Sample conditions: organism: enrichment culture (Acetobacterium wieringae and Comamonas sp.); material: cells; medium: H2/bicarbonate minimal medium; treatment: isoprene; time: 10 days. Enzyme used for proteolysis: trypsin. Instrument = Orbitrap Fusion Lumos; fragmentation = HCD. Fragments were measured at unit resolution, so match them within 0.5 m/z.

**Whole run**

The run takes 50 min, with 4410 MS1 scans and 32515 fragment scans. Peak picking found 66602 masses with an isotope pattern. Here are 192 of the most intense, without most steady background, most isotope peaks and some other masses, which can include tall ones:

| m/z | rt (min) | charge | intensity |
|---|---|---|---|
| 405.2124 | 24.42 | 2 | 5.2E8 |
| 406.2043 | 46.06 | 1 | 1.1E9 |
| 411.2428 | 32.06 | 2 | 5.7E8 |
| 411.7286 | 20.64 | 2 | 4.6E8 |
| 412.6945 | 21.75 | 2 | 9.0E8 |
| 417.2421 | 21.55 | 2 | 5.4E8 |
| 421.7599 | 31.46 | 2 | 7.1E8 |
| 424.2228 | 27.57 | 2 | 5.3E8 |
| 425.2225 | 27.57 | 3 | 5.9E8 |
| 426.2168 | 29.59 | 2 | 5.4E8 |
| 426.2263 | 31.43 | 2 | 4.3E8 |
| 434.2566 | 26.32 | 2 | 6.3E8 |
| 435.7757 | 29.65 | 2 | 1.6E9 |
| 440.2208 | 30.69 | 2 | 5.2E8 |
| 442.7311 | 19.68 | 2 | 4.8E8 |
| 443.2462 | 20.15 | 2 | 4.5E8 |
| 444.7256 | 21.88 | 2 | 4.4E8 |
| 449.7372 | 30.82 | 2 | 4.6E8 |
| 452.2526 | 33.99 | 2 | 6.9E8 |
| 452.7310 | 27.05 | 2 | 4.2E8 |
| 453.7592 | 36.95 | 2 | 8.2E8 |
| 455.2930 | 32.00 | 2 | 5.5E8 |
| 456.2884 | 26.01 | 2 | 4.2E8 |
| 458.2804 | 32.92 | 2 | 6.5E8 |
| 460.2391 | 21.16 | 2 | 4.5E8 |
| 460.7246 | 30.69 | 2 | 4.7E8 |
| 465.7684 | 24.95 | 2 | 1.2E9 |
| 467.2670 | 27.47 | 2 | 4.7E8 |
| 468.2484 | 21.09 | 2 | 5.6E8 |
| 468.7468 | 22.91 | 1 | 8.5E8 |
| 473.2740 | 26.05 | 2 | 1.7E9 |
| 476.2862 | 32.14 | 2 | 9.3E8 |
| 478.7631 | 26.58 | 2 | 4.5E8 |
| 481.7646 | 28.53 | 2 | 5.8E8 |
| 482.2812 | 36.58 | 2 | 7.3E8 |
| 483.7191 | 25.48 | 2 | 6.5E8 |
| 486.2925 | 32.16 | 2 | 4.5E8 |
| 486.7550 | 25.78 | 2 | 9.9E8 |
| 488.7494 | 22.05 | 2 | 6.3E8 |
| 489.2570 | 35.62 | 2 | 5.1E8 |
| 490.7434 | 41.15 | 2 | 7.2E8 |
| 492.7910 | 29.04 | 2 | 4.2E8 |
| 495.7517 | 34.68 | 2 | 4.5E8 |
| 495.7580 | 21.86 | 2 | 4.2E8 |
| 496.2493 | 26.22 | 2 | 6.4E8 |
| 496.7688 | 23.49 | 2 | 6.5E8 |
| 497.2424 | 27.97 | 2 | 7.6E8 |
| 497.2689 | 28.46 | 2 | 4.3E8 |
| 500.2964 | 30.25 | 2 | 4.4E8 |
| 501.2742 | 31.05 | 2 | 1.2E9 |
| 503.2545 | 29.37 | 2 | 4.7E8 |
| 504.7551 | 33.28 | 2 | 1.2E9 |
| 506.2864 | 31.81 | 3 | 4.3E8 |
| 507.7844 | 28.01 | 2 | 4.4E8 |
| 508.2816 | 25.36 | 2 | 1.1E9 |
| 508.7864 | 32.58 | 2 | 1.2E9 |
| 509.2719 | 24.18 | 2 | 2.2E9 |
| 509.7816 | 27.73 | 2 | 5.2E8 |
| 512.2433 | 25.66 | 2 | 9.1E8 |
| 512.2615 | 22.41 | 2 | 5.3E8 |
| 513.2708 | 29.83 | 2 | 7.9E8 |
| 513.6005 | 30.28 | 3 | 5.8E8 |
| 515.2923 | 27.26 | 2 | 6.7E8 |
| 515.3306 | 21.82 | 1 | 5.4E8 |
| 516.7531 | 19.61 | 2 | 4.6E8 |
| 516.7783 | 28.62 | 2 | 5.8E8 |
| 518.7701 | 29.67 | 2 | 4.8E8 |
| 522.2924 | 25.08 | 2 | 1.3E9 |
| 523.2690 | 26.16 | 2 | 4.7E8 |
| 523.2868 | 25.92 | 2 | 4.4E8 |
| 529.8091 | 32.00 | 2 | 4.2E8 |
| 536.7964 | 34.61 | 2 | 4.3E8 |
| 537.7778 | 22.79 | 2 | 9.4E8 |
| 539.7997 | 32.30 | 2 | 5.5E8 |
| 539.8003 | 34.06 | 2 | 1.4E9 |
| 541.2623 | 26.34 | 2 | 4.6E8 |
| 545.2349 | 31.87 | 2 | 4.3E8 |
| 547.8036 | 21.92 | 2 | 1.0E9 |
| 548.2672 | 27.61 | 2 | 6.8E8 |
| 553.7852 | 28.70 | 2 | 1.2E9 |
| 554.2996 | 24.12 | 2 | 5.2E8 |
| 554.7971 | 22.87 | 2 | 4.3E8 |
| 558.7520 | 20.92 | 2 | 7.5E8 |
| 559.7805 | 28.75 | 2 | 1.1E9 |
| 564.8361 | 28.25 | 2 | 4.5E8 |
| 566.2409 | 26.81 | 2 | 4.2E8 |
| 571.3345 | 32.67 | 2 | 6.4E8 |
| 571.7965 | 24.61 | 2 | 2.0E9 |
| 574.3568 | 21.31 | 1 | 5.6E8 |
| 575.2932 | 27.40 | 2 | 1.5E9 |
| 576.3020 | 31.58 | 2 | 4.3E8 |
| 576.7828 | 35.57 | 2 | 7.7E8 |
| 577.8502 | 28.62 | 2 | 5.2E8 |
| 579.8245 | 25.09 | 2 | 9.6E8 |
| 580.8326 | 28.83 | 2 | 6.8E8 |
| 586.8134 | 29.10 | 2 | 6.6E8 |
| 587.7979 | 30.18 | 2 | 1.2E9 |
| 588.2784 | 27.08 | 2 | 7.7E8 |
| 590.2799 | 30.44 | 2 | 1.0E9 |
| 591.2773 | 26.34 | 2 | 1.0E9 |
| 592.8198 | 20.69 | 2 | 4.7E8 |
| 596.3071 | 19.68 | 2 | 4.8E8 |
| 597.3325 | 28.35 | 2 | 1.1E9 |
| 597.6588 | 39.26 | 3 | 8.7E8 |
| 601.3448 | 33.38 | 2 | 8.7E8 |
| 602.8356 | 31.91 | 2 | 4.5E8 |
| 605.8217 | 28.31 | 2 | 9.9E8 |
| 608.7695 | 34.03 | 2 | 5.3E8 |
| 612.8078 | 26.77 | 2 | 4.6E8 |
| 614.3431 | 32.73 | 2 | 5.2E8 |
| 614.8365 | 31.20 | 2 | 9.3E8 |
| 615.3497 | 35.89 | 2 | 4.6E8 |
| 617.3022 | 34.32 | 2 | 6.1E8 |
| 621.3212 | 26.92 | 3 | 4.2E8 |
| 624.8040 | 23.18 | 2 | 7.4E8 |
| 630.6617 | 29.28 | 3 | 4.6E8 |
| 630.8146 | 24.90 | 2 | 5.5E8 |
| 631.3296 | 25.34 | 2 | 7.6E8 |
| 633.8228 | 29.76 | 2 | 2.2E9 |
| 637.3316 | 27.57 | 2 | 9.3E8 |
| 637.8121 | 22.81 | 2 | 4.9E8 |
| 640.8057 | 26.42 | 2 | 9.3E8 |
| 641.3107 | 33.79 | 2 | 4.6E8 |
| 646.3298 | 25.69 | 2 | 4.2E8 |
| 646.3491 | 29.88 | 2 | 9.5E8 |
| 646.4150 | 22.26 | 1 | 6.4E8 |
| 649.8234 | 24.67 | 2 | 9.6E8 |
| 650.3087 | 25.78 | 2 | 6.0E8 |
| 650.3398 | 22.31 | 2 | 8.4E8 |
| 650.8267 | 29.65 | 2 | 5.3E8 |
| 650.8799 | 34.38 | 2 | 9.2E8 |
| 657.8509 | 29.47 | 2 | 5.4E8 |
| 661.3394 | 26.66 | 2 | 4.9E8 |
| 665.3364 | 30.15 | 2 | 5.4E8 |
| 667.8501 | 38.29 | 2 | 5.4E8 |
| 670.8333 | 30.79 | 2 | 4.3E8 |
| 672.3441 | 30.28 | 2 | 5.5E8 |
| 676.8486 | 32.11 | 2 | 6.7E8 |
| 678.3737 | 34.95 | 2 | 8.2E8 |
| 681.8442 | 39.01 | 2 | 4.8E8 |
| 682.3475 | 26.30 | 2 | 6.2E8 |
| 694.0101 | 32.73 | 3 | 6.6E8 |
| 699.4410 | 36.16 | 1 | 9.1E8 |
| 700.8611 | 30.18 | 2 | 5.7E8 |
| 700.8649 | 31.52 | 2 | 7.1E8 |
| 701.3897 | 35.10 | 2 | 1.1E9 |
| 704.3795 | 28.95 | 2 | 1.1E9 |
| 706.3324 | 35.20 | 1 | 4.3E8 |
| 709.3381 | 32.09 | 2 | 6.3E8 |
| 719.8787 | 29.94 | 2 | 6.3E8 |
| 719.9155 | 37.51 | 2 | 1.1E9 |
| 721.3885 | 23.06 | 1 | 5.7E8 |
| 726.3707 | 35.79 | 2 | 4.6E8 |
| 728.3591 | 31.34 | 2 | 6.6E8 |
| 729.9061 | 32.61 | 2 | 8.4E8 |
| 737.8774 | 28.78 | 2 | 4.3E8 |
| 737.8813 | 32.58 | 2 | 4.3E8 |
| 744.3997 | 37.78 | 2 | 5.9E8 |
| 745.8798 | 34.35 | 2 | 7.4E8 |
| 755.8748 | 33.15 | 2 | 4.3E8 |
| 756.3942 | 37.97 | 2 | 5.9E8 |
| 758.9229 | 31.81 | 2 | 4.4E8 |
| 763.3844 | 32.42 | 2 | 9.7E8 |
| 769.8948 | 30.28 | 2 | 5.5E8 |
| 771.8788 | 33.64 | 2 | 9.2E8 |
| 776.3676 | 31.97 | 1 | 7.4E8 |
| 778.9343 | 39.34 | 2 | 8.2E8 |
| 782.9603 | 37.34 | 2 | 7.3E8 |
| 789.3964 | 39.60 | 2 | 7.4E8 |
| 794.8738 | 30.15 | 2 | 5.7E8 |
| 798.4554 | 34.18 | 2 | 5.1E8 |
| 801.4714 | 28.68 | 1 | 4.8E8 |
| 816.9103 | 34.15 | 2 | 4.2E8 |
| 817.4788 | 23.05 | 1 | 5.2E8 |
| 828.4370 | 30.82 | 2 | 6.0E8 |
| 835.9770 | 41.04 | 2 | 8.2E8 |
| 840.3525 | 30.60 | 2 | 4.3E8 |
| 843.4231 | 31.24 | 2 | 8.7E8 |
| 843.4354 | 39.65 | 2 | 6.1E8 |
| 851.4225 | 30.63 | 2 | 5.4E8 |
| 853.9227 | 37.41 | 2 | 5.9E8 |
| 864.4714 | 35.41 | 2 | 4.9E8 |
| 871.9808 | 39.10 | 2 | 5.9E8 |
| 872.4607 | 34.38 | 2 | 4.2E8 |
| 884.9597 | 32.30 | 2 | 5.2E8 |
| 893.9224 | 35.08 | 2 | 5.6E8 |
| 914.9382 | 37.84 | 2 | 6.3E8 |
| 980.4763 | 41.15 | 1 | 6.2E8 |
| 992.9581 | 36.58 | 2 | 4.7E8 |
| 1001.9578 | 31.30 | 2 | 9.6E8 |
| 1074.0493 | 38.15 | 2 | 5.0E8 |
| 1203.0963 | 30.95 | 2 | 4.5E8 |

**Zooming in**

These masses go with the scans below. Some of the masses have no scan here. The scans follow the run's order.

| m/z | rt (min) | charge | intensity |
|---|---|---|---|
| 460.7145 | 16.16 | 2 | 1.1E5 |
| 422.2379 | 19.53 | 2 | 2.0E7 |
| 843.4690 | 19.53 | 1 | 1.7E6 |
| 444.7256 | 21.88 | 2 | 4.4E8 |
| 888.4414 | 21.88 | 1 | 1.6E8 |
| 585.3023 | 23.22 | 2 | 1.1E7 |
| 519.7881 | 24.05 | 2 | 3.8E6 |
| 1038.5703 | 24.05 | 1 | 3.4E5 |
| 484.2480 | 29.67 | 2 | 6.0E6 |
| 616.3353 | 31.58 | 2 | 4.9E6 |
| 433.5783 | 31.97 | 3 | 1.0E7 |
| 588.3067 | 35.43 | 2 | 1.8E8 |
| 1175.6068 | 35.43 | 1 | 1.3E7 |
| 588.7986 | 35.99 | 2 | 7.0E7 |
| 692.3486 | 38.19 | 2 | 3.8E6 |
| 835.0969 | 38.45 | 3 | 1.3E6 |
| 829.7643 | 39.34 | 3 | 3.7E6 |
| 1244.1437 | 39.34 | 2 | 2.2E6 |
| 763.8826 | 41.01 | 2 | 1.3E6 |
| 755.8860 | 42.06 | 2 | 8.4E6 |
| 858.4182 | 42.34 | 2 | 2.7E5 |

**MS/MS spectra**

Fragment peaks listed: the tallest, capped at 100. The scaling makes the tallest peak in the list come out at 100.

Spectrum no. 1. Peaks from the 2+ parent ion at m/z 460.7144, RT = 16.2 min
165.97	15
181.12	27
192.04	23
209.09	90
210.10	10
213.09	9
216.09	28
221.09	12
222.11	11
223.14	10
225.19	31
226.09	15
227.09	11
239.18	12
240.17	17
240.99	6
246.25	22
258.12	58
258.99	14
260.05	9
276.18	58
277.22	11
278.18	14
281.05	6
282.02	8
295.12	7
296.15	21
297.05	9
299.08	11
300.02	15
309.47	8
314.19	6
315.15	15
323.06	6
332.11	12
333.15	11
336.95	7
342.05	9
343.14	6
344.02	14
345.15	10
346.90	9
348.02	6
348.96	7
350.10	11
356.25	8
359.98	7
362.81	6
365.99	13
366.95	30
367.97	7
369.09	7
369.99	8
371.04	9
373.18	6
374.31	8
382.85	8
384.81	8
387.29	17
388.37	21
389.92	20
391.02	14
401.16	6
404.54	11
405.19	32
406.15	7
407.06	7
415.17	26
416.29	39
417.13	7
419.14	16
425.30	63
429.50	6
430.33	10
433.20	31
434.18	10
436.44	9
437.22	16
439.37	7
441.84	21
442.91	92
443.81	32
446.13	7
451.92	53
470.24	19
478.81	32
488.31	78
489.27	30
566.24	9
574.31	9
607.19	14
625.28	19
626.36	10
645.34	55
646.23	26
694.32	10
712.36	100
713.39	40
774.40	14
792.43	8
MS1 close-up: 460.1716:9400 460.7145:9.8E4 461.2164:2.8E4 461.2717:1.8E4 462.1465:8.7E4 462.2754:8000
Explained peaks: [(181.12, "a2"), (209.09, "b2"), (276.18, "y2"), (278.18, "b3-H2O"), (296.15, "b3"), (373.18, "y3-H2O"), (415.17, "b4-H2O"), (425.30, "y7++"), (433.20, "b4"), (434.18, "b4 isotope"), (451.92, "parent-H2O++"), (470.24, "y4-H2O"), (488.31, "y4"), (489.27, "y4 isotope"), (625.28, "y5"), (645.34, "b6"), (646.23, "b6 isotope"), (694.32, "y6-H2O"), (712.36, "y6"), (713.39, "y6 isotope"), (774.40, "b7")]
Call: AHSHPDEK (near certain, 99%)

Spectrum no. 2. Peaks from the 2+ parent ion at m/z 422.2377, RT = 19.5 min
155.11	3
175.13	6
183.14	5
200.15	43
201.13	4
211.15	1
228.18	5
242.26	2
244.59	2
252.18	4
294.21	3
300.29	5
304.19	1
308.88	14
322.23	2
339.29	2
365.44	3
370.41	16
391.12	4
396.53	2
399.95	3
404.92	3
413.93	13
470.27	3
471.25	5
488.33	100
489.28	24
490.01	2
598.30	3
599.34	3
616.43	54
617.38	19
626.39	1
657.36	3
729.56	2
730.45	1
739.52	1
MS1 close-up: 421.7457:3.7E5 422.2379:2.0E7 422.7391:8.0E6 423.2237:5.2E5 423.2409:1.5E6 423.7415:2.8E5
Explained peaks: [(175.13, "y1"), (200.15, "a2"), (211.15, "b2-NH3"), (228.18, "b2"), (304.19, "y2"), (308.88, "y5++"), (365.44, "y6++"), (391.12, "y3"), (470.27, "y4-H2O"), (471.25, "y4-NH3"), (488.33, "y4"), (489.28, "y4 isotope"), (598.30, "y5-H2O"), (616.43, "y5"), (617.38, "y5 isotope"), (729.56, "y6"), (730.45, "y6 isotope")]
Call: NIKPSER (near certain, 98%)

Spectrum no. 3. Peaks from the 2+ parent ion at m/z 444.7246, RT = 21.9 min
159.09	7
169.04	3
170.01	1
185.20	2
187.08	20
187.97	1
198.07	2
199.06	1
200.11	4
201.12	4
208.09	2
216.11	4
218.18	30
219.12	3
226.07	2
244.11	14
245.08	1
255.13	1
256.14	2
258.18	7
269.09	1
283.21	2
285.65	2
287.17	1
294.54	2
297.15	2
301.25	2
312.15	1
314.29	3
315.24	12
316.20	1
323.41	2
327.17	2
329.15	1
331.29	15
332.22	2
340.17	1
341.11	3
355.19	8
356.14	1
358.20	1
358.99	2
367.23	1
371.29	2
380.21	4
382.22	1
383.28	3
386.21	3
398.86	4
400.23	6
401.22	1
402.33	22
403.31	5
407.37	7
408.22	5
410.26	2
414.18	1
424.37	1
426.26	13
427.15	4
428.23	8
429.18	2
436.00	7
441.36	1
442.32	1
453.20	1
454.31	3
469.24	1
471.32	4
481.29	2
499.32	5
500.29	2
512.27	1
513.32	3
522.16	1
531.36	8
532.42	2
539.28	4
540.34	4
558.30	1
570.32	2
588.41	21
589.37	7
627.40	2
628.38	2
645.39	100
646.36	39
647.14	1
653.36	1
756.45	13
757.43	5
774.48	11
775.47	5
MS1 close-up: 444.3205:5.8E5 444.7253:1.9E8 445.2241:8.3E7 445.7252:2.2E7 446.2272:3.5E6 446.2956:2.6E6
Explained peaks: [(216.11, "a3"), (218.18, "y2"), (244.11, "b3"), (331.29, "y3"), (402.33, "y4"), (403.31, "y4 isotope"), (513.32, "y5-H2O"), (531.36, "y5"), (532.42, "y5 isotope"), (588.41, "y6"), (589.37, "y6 isotope"), (627.40, "y7-H2O"), (645.39, "y7"), (646.36, "y7 isotope"), (756.45, "y8-H2O"), (774.48, "y8"), (775.47, "y8 isotope")]
Call: GGEGGEALAK (near certain, 99%)

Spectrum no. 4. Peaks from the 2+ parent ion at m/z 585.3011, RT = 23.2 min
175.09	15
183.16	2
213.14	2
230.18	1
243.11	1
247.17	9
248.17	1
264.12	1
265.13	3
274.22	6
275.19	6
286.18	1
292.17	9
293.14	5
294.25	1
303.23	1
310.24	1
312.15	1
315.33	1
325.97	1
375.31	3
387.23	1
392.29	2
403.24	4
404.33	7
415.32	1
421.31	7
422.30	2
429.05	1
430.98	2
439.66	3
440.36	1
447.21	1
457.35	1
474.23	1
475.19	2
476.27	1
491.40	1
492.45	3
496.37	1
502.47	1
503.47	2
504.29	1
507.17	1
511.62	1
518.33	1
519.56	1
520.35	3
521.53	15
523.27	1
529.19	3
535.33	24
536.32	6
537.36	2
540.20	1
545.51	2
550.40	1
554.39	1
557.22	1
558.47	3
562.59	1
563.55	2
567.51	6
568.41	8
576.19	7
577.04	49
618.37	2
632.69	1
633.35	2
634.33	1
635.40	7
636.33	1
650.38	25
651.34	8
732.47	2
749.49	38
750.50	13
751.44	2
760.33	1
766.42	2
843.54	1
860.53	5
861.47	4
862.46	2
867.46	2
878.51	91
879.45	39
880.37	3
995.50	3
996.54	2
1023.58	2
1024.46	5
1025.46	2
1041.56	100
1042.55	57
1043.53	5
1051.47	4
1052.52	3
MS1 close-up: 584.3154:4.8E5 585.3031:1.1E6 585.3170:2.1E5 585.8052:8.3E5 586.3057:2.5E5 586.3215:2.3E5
Explained peaks: [(175.09, "y1"), (274.22, "b2-H2O"), (275.19, "b2-NH3"), (292.17, "b2"), (403.24, "b3-H2O"), (421.31, "b3"), (422.30, "b3 isotope"), (520.35, "b4"), (521.53, "y8++"), (535.33, "y4"), (536.32, "y4 isotope"), (635.40, "b5"), (636.33, "b5 isotope"), (650.38, "y5"), (651.34, "y5 isotope"), (749.49, "y6"), (750.50, "y6 isotope"), (860.53, "y7-H2O"), (878.51, "y7"), (879.45, "y7 isotope"), (995.50, "b8"), (996.54, "b8 isotope"), (1023.58, "y8-H2O"), (1024.46, "y8-NH3"), (1025.46, "y8-NH3 isotope"), (1041.56, "y8"), (1042.55, "y8 isotope")]
Call: KYEVDMTKR (near certain, 99%)

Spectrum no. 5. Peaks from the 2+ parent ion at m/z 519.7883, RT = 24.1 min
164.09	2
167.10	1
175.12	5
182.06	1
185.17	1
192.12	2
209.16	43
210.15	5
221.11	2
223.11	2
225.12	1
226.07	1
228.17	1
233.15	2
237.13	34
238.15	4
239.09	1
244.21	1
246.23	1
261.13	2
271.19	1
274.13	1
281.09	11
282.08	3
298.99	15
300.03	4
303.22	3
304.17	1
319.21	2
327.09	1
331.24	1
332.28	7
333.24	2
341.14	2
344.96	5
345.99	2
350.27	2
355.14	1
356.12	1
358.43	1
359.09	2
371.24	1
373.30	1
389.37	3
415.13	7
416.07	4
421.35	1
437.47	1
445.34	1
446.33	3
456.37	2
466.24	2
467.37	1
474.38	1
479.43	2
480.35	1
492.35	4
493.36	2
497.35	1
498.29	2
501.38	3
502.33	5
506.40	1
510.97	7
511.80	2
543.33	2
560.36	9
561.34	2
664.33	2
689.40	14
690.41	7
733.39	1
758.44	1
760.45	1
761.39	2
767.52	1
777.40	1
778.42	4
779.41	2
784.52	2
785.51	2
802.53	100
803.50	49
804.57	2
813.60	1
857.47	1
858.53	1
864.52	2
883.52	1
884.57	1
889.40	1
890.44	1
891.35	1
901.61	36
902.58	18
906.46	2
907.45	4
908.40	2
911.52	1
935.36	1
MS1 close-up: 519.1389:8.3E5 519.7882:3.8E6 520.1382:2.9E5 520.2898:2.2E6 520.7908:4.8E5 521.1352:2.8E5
Explained peaks: [(175.12, "y1"), (209.16, "a2"), (237.13, "b2"), (281.09, "y5++"), (332.28, "b3-H2O"), (350.27, "b3"), (389.37, "y3"), (446.33, "y4"), (479.43, "b4"), (510.97, "parent-H2O++"), (543.33, "y5-NH3"), (560.36, "y5"), (561.34, "y5 isotope"), (689.40, "y6"), (690.41, "y6 isotope"), (785.51, "y7-NH3"), (802.53, "y7"), (803.50, "y7 isotope"), (901.61, "y8"), (902.58, "y8 isotope")]
Call: HVLENGTIR (near certain, 99%)

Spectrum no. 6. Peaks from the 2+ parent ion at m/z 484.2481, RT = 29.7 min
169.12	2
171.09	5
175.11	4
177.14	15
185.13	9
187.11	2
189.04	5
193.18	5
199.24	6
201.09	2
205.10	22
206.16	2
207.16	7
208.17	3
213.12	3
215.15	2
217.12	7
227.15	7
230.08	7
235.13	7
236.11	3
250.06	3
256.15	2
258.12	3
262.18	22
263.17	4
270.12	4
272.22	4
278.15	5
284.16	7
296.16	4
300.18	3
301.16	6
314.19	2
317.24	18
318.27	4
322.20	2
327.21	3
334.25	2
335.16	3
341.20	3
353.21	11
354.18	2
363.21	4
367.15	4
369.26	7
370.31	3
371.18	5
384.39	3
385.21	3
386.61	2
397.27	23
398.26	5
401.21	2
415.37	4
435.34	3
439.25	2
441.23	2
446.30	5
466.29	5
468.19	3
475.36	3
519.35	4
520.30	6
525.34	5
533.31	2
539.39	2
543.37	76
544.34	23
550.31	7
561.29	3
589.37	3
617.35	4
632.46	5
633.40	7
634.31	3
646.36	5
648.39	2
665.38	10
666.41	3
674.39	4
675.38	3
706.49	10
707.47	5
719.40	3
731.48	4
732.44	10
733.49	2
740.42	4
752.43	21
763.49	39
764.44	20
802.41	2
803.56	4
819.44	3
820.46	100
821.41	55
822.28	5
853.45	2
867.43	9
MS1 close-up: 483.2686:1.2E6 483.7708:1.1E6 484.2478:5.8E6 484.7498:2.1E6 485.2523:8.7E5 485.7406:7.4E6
Explained peaks: [(177.14, "a2"), (187.11, "b2-H2O"), (205.10, "b2"), (262.18, "b3"), (317.24, "y3"), (397.27, "a4"), (446.30, "y4"), (525.34, "y5-H2O"), (543.37, "y5"), (544.34, "y5 isotope"), (706.49, "y6"), (707.47, "y6 isotope"), (763.49, "y7"), (764.44, "y7 isotope"), (802.41, "y8-H2O"), (820.46, "y8")]
Call: FGGYPEGLK (near certain, 99%)

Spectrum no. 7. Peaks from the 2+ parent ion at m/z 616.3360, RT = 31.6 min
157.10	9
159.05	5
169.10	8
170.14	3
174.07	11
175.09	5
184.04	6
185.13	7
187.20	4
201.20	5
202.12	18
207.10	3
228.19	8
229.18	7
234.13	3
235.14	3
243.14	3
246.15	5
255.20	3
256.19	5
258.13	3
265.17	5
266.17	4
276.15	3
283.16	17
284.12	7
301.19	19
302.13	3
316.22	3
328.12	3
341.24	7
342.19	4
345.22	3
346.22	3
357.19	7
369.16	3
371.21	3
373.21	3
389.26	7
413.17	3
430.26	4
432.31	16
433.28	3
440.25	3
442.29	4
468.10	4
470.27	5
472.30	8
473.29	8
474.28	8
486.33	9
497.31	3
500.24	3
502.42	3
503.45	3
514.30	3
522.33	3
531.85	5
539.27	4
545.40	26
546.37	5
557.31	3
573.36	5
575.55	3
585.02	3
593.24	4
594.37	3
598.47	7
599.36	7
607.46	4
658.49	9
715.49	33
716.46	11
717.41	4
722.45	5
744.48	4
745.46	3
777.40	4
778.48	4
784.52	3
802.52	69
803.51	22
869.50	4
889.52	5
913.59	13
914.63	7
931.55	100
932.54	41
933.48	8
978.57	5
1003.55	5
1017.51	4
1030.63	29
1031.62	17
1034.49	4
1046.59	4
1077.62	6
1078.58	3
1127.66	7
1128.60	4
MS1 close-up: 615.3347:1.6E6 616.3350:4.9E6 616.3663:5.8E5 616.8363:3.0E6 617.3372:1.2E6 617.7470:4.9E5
Explained peaks: [(157.10, "y1-H2O"), (174.07, "a2"), (184.04, "b2-H2O"), (185.13, "b2-NH3"), (202.12, "b2"), (228.19, "y2-H2O"), (246.15, "y2"), (283.16, "b3-H2O"), (301.19, "b3"), (345.22, "y3"), (413.17, "b4-NH3"), (430.26, "b4"), (432.31, "y4"), (433.28, "y4 isotope"), (500.24, "b5-NH3"), (545.40, "y5"), (546.37, "y5 isotope"), (557.31, "b6-NH3"), (658.49, "y6"), (715.49, "y7"), (716.46, "y7 isotope"), (784.52, "y8-H2O"), (802.52, "y8"), (803.51, "y8 isotope"), (869.50, "b9-H2O"), (913.59, "y9-H2O"), (931.55, "y9"), (932.54, "y9 isotope"), (1030.63, "y10"), (1031.62, "y10 isotope")]
Call: NSVESGIISVAR (near certain, 99%)

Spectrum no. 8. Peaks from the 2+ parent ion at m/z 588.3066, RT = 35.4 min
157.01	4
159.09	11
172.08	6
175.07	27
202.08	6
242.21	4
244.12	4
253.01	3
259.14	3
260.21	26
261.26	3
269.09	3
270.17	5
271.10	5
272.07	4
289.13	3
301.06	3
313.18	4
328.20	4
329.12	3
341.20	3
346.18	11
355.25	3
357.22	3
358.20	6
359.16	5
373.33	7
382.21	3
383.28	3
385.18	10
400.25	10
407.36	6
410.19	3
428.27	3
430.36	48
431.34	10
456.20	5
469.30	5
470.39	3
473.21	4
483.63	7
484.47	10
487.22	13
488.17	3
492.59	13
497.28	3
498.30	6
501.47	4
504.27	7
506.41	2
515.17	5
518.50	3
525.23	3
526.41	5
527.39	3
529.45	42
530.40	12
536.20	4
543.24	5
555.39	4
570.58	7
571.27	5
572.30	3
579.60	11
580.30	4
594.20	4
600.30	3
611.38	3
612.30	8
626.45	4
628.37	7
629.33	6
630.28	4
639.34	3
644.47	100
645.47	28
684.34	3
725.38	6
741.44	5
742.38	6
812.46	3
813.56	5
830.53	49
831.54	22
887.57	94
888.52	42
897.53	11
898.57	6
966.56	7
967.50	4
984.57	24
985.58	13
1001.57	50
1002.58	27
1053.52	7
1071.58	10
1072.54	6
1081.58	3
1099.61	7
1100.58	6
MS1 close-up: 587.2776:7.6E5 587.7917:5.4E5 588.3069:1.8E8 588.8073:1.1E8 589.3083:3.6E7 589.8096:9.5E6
Explained peaks: [(157.01, "b2-H2O"), (159.09, "immonium W"), (175.07, "b2"), (242.21, "y2-H2O"), (260.21, "y2"), (271.10, "b3-H2O"), (289.13, "b3"), (328.20, "b4-H2O"), (346.18, "b4"), (373.33, "y3"), (430.36, "y4"), (431.34, "y4 isotope"), (504.27, "a5"), (529.45, "y5"), (530.40, "y5 isotope"), (579.60, "parent-H2O++"), (626.45, "y6-H2O"), (644.47, "y6"), (645.47, "y6 isotope"), (830.53, "y7"), (831.54, "y7 isotope"), (887.57, "y8"), (888.52, "y8 isotope"), (984.57, "y9-NH3"), (985.58, "y9-NH3 isotope"), (1001.57, "y9"), (1002.58, "y9 isotope"), (1071.58, "y10-NH3"), (1072.54, "y10-NH3 isotope")]
Call: SSNGWDVGLLK (near certain, 99%)

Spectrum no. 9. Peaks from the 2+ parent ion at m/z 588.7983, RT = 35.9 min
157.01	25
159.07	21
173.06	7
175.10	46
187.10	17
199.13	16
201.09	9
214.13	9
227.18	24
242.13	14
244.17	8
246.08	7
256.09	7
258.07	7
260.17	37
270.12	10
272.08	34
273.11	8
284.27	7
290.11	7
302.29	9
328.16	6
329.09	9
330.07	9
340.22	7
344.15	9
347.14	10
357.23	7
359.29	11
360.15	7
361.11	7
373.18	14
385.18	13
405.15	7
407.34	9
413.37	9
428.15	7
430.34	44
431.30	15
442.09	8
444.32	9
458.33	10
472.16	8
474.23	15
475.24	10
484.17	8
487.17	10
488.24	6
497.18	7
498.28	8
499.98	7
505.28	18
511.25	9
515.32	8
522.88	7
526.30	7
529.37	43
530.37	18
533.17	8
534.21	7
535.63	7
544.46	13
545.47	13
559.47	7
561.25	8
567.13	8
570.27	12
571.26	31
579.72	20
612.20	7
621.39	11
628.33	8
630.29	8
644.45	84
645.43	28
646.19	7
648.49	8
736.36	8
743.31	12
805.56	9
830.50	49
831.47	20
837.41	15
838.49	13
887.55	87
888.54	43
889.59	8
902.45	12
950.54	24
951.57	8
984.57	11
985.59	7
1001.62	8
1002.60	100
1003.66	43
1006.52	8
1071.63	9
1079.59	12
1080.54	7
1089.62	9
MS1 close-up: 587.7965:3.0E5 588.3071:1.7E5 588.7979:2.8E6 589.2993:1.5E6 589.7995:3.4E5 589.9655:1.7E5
Compared with scan 8, the neutral mass is about 0.98 Da heavier. Recurring here: scan 8's b2, y2, y3, y4, y5, y6, y7 and y8.
Explained peaks: [(157.01, "b2-H2O"), (159.07, "immonium W"), (175.10, "b2"), (242.13, "y2-H2O"), (260.17, "y2"), (272.08, "b3-H2O"), (290.11, "b3"), (329.09, "b4-H2O"), (347.14, "b4"), (373.18, "y3"), (430.34, "y4"), (431.30, "y4 isotope"), (444.32, "y8++"), (505.28, "a5"), (529.37, "y5"), (530.37, "y5 isotope"), (533.17, "b5"), (545.47, "y10++"), (579.72, "parent-H2O++"), (630.29, "b6-H2O"), (644.45, "y6"), (645.43, "y6 isotope"), (830.50, "y7"), (831.47, "y7 isotope"), (887.55, "y8"), (888.54, "y8 isotope"), (984.57, "y9-H2O"), (1002.60, "y9"), (1003.66, "y9 isotope"), (1089.62, "y10")]
Call: SSN[Deamidated]GWDVGLLK (near certain, 99%)

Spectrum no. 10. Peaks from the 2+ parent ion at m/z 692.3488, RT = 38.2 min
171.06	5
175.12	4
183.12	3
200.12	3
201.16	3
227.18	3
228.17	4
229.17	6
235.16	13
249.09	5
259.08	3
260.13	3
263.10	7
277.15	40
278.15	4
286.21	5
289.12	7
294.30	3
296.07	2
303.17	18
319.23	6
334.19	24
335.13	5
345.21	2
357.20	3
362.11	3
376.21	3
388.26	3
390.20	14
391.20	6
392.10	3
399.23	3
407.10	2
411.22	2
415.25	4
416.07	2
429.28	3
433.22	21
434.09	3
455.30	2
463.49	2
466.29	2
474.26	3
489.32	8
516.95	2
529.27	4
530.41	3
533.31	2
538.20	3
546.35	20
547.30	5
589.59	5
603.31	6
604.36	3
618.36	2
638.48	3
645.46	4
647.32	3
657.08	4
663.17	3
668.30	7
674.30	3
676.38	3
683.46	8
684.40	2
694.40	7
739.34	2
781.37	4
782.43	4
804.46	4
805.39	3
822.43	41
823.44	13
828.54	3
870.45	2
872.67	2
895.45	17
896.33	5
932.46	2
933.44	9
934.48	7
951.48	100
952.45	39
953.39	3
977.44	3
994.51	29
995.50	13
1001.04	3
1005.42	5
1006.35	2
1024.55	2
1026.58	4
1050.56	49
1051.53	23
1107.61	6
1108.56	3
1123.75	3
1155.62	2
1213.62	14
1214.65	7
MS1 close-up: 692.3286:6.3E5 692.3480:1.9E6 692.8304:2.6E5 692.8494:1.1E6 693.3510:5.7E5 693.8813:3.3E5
Explained peaks: [(171.06, "b2"), (175.12, "y1"), (319.23, "y3"), (334.19, "b3"), (433.22, "y4 or b4"), (529.27, "y5-NH3"), (546.35, "y5"), (547.30, "y5 isotope"), (676.38, "y6-NH3"), (683.46, "parent-H2O++"), (804.46, "y7-H2O"), (822.43, "y7"), (823.44, "y7 isotope"), (933.44, "b8-H2O or y8-H2O"), (951.48, "y8"), (952.45, "y8 isotope"), (1050.56, "y9"), (1051.53, "y9 isotope"), (1213.62, "y10"), (1214.65, "y10 isotope")]
Call: GLYVEEFLNSGR (near certain, 99%)

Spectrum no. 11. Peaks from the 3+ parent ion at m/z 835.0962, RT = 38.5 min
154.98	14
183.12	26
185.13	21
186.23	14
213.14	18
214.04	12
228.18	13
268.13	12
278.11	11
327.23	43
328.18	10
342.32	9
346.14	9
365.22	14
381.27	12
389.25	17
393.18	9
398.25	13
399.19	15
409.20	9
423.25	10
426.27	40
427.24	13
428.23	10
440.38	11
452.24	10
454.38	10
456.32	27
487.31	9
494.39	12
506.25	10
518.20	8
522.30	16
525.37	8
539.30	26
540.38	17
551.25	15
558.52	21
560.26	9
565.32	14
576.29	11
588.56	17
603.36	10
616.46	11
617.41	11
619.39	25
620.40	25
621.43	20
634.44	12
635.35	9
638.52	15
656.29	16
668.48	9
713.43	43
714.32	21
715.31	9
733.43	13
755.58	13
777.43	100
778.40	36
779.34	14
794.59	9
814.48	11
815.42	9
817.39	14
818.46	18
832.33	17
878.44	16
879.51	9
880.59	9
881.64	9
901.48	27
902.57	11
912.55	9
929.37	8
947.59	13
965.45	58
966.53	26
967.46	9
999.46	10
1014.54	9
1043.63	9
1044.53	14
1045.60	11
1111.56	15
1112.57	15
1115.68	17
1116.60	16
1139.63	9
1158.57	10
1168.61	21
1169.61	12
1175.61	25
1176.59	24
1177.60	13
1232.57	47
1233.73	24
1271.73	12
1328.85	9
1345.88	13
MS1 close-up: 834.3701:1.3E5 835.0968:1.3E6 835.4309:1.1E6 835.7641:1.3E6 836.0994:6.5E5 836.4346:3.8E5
Explained peaks: [(185.13, "a2"), (213.14, "b2"), (327.23, "b3"), (365.22, "y3"), (398.25, "a4"), (426.27, "b4"), (427.24, "b4 isotope"), (522.30, "b5-NH3"), (539.30, "b5"), (551.25, "y5"), (588.56, "y11++"), (638.52, "b6"), (713.43, "b13++"), (777.43, "y7"), (778.40, "y7 isotope"), (878.44, "y8"), (879.51, "y8 isotope"), (912.55, "b17++"), (965.45, "y9"), (966.53, "y9 isotope"), (1044.53, "b9"), (1045.60, "b9 isotope"), (1158.57, "b10 or y11-NH3"), (1175.61, "y11"), (1232.57, "y12"), (1233.73, "y12 isotope"), (1271.73, "b11")]
Call: VLNVLVENYNIGPISTPEADM[Oxidation]AK (near certain, 99%)

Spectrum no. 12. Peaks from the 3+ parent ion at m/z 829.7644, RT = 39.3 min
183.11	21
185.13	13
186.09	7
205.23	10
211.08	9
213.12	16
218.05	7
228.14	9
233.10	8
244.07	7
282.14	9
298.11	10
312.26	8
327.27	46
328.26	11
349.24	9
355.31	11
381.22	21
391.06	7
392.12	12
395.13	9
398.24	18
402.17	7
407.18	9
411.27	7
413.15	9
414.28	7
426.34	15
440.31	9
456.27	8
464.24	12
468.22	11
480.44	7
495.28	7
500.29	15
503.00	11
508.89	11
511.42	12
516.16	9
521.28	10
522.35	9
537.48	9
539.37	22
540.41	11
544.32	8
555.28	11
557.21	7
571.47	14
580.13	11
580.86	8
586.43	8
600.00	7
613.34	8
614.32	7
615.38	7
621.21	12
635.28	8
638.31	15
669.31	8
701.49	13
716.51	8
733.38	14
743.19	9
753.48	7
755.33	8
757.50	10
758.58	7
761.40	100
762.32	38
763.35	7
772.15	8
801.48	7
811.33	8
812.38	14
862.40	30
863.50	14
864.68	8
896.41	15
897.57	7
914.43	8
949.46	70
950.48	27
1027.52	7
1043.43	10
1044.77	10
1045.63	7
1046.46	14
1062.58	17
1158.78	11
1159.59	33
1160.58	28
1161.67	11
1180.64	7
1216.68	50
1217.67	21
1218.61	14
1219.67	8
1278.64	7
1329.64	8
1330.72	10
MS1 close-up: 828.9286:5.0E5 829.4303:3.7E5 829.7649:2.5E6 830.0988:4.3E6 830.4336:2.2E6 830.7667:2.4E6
Compared with scan 11, this peptide measures about 16.00 Da lighter. Recurring here: that scan's b2, b3, b4 and b5. Moved by the same mass: scan 11's y3 to 349.24, y7 to 761.40, y8 to 862.40, y9 to 949.46, y11 to 1159.59.
Explained peaks: [(185.13, "a2"), (213.12, "b2"), (218.05, "y2"), (327.27, "b3"), (349.24, "y3"), (381.22, "y7++"), (426.34, "b4"), (464.24, "y4"), (511.42, "a5"), (539.37, "b5"), (600.00, "y12-H2O++"), (761.40, "y7"), (762.32, "y7 isotope"), (862.40, "y8"), (949.46, "y9"), (950.48, "y9 isotope"), (1027.52, "b9-NH3"), (1062.58, "y10"), (1158.78, "b10"), (1159.59, "y11"), (1160.58, "y11 isotope"), (1216.68, "y12"), (1217.67, "y12 isotope"), (1329.64, "y13")]
Call: VLNVLVENYNIGPISTPEADMAK (near certain, 99%)

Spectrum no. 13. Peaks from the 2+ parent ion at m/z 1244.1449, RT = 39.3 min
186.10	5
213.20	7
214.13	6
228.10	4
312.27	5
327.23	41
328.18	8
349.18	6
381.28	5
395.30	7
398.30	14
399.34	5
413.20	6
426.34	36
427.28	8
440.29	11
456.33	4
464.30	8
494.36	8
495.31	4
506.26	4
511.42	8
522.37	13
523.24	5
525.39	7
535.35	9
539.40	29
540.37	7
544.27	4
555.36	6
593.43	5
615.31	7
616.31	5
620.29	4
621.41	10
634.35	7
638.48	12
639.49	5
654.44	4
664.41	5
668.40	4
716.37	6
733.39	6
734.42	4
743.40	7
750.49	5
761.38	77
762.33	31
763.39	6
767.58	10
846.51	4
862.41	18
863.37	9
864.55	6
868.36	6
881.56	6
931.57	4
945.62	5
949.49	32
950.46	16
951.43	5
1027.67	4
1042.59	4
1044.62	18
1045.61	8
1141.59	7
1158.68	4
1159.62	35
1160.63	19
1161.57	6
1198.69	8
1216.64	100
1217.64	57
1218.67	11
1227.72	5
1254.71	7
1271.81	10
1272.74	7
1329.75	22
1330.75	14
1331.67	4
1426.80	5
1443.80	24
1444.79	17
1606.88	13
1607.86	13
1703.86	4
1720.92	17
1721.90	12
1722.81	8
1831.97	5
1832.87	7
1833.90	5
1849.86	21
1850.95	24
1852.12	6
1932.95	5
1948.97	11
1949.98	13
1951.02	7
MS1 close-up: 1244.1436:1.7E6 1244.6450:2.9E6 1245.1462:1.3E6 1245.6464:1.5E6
Same neutral mass as scan 12, at another charge and at about the same time. Recurring here: scan 12's y3, y4, y7, y8, y9, y11, y12 and y13.
Explained peaks: [(213.20, "b2"), (327.23, "b3"), (349.18, "y3"), (398.30, "a4"), (426.34, "b4"), (427.28, "b4 isotope"), (464.30, "y4"), (511.42, "a5"), (522.37, "b5-NH3"), (523.24, "b5-NH3 isotope"), (535.35, "y5"), (539.40, "b5"), (540.37, "b5 isotope"), (621.41, "b6-NH3"), (638.48, "b6"), (639.49, "b6 isotope"), (664.41, "y6"), (743.40, "y7-H2O"), (750.49, "b7-NH3"), (761.38, "y7"), (762.33, "y7 isotope"), (767.58, "b7"), (862.41, "y8"), (863.37, "y8 isotope"), (881.56, "b8"), (931.57, "y9-H2O"), (949.49, "y9"), (950.46, "y9 isotope"), (1027.67, "b9-NH3"), (1044.62, "b9"), (1045.61, "b9 isotope"), (1158.68, "b10"), (1159.62, "y11"), (1160.63, "y11 isotope"), (1198.69, "y12-H2O"), (1216.64, "y12"), (1217.64, "y12 isotope"), (1254.71, "b11-NH3"), (1271.81, "b11"), (1272.74, "b11 isotope"), (1329.75, "y13"), (1330.75, "y13 isotope"), (1426.80, "y14-NH3"), (1443.80, "y14"), (1444.79, "y14 isotope"), (1606.88, "y15"), (1607.86, "y15 isotope"), (1703.86, "y16-NH3"), (1720.92, "y16"), (1721.90, "y16 isotope"), (1831.97, "y17-H2O"), (1832.87, "y17-NH3"), (1833.90, "y17-NH3 isotope"), (1849.86, "y17"), (1850.95, "y17 isotope"), (1948.97, "y18"), (1949.98, "y18 isotope")]
Call: VLNVLVENYNIGPISTPEADMAK (near certain, 99%)

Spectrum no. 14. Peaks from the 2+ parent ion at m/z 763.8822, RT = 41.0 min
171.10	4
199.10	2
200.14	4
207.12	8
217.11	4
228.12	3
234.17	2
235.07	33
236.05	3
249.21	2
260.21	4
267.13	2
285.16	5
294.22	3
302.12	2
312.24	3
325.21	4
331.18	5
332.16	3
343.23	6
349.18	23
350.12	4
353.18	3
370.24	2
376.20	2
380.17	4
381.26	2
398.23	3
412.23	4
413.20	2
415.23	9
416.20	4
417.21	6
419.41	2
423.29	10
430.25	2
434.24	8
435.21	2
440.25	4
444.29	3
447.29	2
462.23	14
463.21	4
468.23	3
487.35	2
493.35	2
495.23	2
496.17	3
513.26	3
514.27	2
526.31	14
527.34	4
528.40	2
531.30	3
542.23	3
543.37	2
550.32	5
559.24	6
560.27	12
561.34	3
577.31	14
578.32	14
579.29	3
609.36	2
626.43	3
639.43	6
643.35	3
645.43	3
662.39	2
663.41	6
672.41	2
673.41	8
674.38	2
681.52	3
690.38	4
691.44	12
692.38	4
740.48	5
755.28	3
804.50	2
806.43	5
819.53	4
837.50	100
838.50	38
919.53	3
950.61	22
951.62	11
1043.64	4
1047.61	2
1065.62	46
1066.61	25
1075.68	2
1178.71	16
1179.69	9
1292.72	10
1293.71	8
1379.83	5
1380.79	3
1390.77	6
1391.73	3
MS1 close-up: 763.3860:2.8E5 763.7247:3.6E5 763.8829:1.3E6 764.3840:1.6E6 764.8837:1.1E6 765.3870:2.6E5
Explained peaks: [(207.12, "a2"), (217.11, "b2-H2O"), (235.07, "b2"), (260.21, "y2"), (331.18, "b3-H2O"), (349.18, "b3"), (350.12, "b3 isotope"), (423.29, "y3"), (434.24, "a4"), (444.29, "b4-H2O"), (462.23, "b4"), (463.21, "b4 isotope"), (526.31, "y4"), (527.34, "y4 isotope"), (559.24, "b5-H2O"), (560.27, "b5-NH3"), (561.34, "b5-NH3 isotope"), (577.31, "b5"), (639.43, "y5"), (662.39, "a6"), (672.41, "b6-H2O"), (673.41, "b6-NH3"), (674.38, "b6-NH3 isotope"), (690.38, "b6"), (740.48, "y6"), (819.53, "y7-H2O"), (837.50, "y7"), (838.50, "y7 isotope"), (950.61, "y8"), (951.62, "y8 isotope"), (1047.61, "y9-H2O"), (1065.62, "y9"), (1066.61, "y9 isotope"), (1178.71, "y10"), (1179.69, "y10 isotope"), (1292.72, "y11"), (1293.71, "y11 isotope"), (1379.83, "y12")]
Call: M[Oxidation]SNIDIPTLCYLK (near certain, 99%)

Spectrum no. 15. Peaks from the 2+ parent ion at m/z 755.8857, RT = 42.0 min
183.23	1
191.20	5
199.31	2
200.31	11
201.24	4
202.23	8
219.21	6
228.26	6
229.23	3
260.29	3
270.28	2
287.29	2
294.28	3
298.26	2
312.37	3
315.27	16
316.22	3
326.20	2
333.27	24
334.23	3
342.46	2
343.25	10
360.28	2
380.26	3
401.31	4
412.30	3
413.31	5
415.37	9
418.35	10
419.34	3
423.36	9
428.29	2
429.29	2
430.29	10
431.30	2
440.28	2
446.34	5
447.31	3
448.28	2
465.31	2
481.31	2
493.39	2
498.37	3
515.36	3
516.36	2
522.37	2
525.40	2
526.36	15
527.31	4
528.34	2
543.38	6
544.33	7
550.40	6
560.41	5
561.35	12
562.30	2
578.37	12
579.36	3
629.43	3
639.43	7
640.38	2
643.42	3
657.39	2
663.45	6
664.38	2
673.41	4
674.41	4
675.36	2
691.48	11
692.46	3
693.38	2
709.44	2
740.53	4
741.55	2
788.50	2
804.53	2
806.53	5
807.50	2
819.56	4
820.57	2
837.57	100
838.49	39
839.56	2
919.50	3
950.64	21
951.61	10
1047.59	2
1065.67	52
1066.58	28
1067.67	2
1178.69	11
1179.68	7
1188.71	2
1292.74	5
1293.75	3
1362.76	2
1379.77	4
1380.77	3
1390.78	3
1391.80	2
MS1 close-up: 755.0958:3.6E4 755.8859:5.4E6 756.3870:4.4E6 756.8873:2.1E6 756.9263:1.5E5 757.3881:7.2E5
Compared with scan 14, this peptide measures about 15.99 Da lighter. Recurring here: scan 14's y5, y6, y7, y8, y9, y10, y11 and y12. Shifted by that mass: scan 14's b2 to 219.21, b3 to 333.27, b4 to 446.34, b5 to 561.35, b6 to 674.41.
Explained peaks: [(191.20, "a2"), (219.21, "b2"), (260.29, "y2"), (315.27, "b3-H2O"), (333.27, "b3"), (418.35, "a4"), (423.36, "y3"), (428.29, "b4-H2O"), (446.34, "b4"), (526.36, "y4"), (527.31, "y4 isotope"), (543.38, "b5-H2O"), (544.33, "b5-NH3"), (561.35, "b5"), (562.30, "b5 isotope"), (639.43, "y5"), (640.38, "y5 isotope"), (657.39, "b6-NH3"), (674.41, "b6"), (675.36, "b6 isotope"), (740.53, "y6"), (741.55, "y6 isotope"), (819.56, "y7-H2O"), (837.57, "y7"), (838.49, "y7 isotope"), (950.64, "y8"), (951.61, "y8 isotope"), (1065.67, "y9"), (1066.58, "y9 isotope"), (1178.69, "y10"), (1179.68, "y10 isotope"), (1292.74, "y11"), (1293.75, "y11 isotope"), (1379.77, "y12"), (1380.77, "y12 isotope")]
Call: MSNIDIPTLCYLK (near certain, 99%)

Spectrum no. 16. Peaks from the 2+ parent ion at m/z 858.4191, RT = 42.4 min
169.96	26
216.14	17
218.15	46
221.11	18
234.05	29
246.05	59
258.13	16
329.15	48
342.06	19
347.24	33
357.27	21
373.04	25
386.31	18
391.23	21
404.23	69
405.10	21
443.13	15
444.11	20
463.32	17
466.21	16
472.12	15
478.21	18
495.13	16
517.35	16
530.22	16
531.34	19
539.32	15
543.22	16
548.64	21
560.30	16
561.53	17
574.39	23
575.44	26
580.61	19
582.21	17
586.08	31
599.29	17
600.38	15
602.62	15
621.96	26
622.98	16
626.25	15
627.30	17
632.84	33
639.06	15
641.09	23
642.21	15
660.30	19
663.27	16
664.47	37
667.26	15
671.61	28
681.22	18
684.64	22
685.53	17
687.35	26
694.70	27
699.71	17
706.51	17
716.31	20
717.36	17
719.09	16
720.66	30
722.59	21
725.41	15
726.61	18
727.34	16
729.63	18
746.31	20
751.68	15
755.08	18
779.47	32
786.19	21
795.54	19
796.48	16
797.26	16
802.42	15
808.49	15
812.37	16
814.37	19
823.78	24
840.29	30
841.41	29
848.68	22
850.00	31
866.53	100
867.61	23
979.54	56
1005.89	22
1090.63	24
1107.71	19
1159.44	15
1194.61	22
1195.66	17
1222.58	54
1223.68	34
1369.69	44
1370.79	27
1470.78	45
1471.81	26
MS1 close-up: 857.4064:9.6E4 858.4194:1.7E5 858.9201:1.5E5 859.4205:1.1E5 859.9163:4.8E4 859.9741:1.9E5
Explained peaks: [(216.14, "y2-H2O"), (218.15, "a2"), (234.05, "y2"), (246.05, "b2"), (329.15, "b3-H2O"), (347.24, "y3 or b3"), (404.23, "y4"), (405.10, "y4 isotope"), (466.21, "a4"), (517.35, "y5"), (664.47, "y6"), (779.47, "y7"), (866.53, "y8"), (867.61, "y8 isotope"), (979.54, "y9"), (1090.63, "y10-NH3"), (1107.71, "y10"), (1222.58, "y11"), (1223.68, "y11 isotope"), (1369.69, "y12"), (1370.79, "y12 isotope"), (1470.78, "y13"), (1471.81, "y13 isotope")]
Call: NMTFDQLSDFIGLSK (near certain, 99%)

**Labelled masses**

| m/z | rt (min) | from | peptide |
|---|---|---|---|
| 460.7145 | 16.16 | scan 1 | AHSHPDEK |
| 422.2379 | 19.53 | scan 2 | NIKPSER |
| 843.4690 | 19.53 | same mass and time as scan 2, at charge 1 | NIKPSER |
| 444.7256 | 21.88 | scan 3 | GGEGGEALAK |
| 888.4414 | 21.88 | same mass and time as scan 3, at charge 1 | GGEGGEALAK |
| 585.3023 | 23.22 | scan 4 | KYEVDMTKR |
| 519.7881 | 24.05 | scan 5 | HVLENGTIR |
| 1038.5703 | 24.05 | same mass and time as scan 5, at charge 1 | HVLENGTIR |
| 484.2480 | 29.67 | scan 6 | FGGYPEGLK |
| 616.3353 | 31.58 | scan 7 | NSVESGIISVAR |
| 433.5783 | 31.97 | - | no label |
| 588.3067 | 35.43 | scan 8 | SSNGWDVGLLK |
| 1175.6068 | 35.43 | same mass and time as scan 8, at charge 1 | SSNGWDVGLLK |
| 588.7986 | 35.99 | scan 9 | SSN[Deamidated]GWDVGLLK |
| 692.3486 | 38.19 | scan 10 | GLYVEEFLNSGR |
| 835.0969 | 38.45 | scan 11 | VLNVLVENYNIGPISTPEADM[Oxidation]AK |
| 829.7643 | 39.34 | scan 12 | VLNVLVENYNIGPISTPEADMAK |
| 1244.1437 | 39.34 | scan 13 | VLNVLVENYNIGPISTPEADMAK |
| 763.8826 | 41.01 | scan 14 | M[Oxidation]SNIDIPTLCYLK |
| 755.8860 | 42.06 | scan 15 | MSNIDIPTLCYLK |
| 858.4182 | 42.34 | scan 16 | NMTFDQLSDFIGLSK |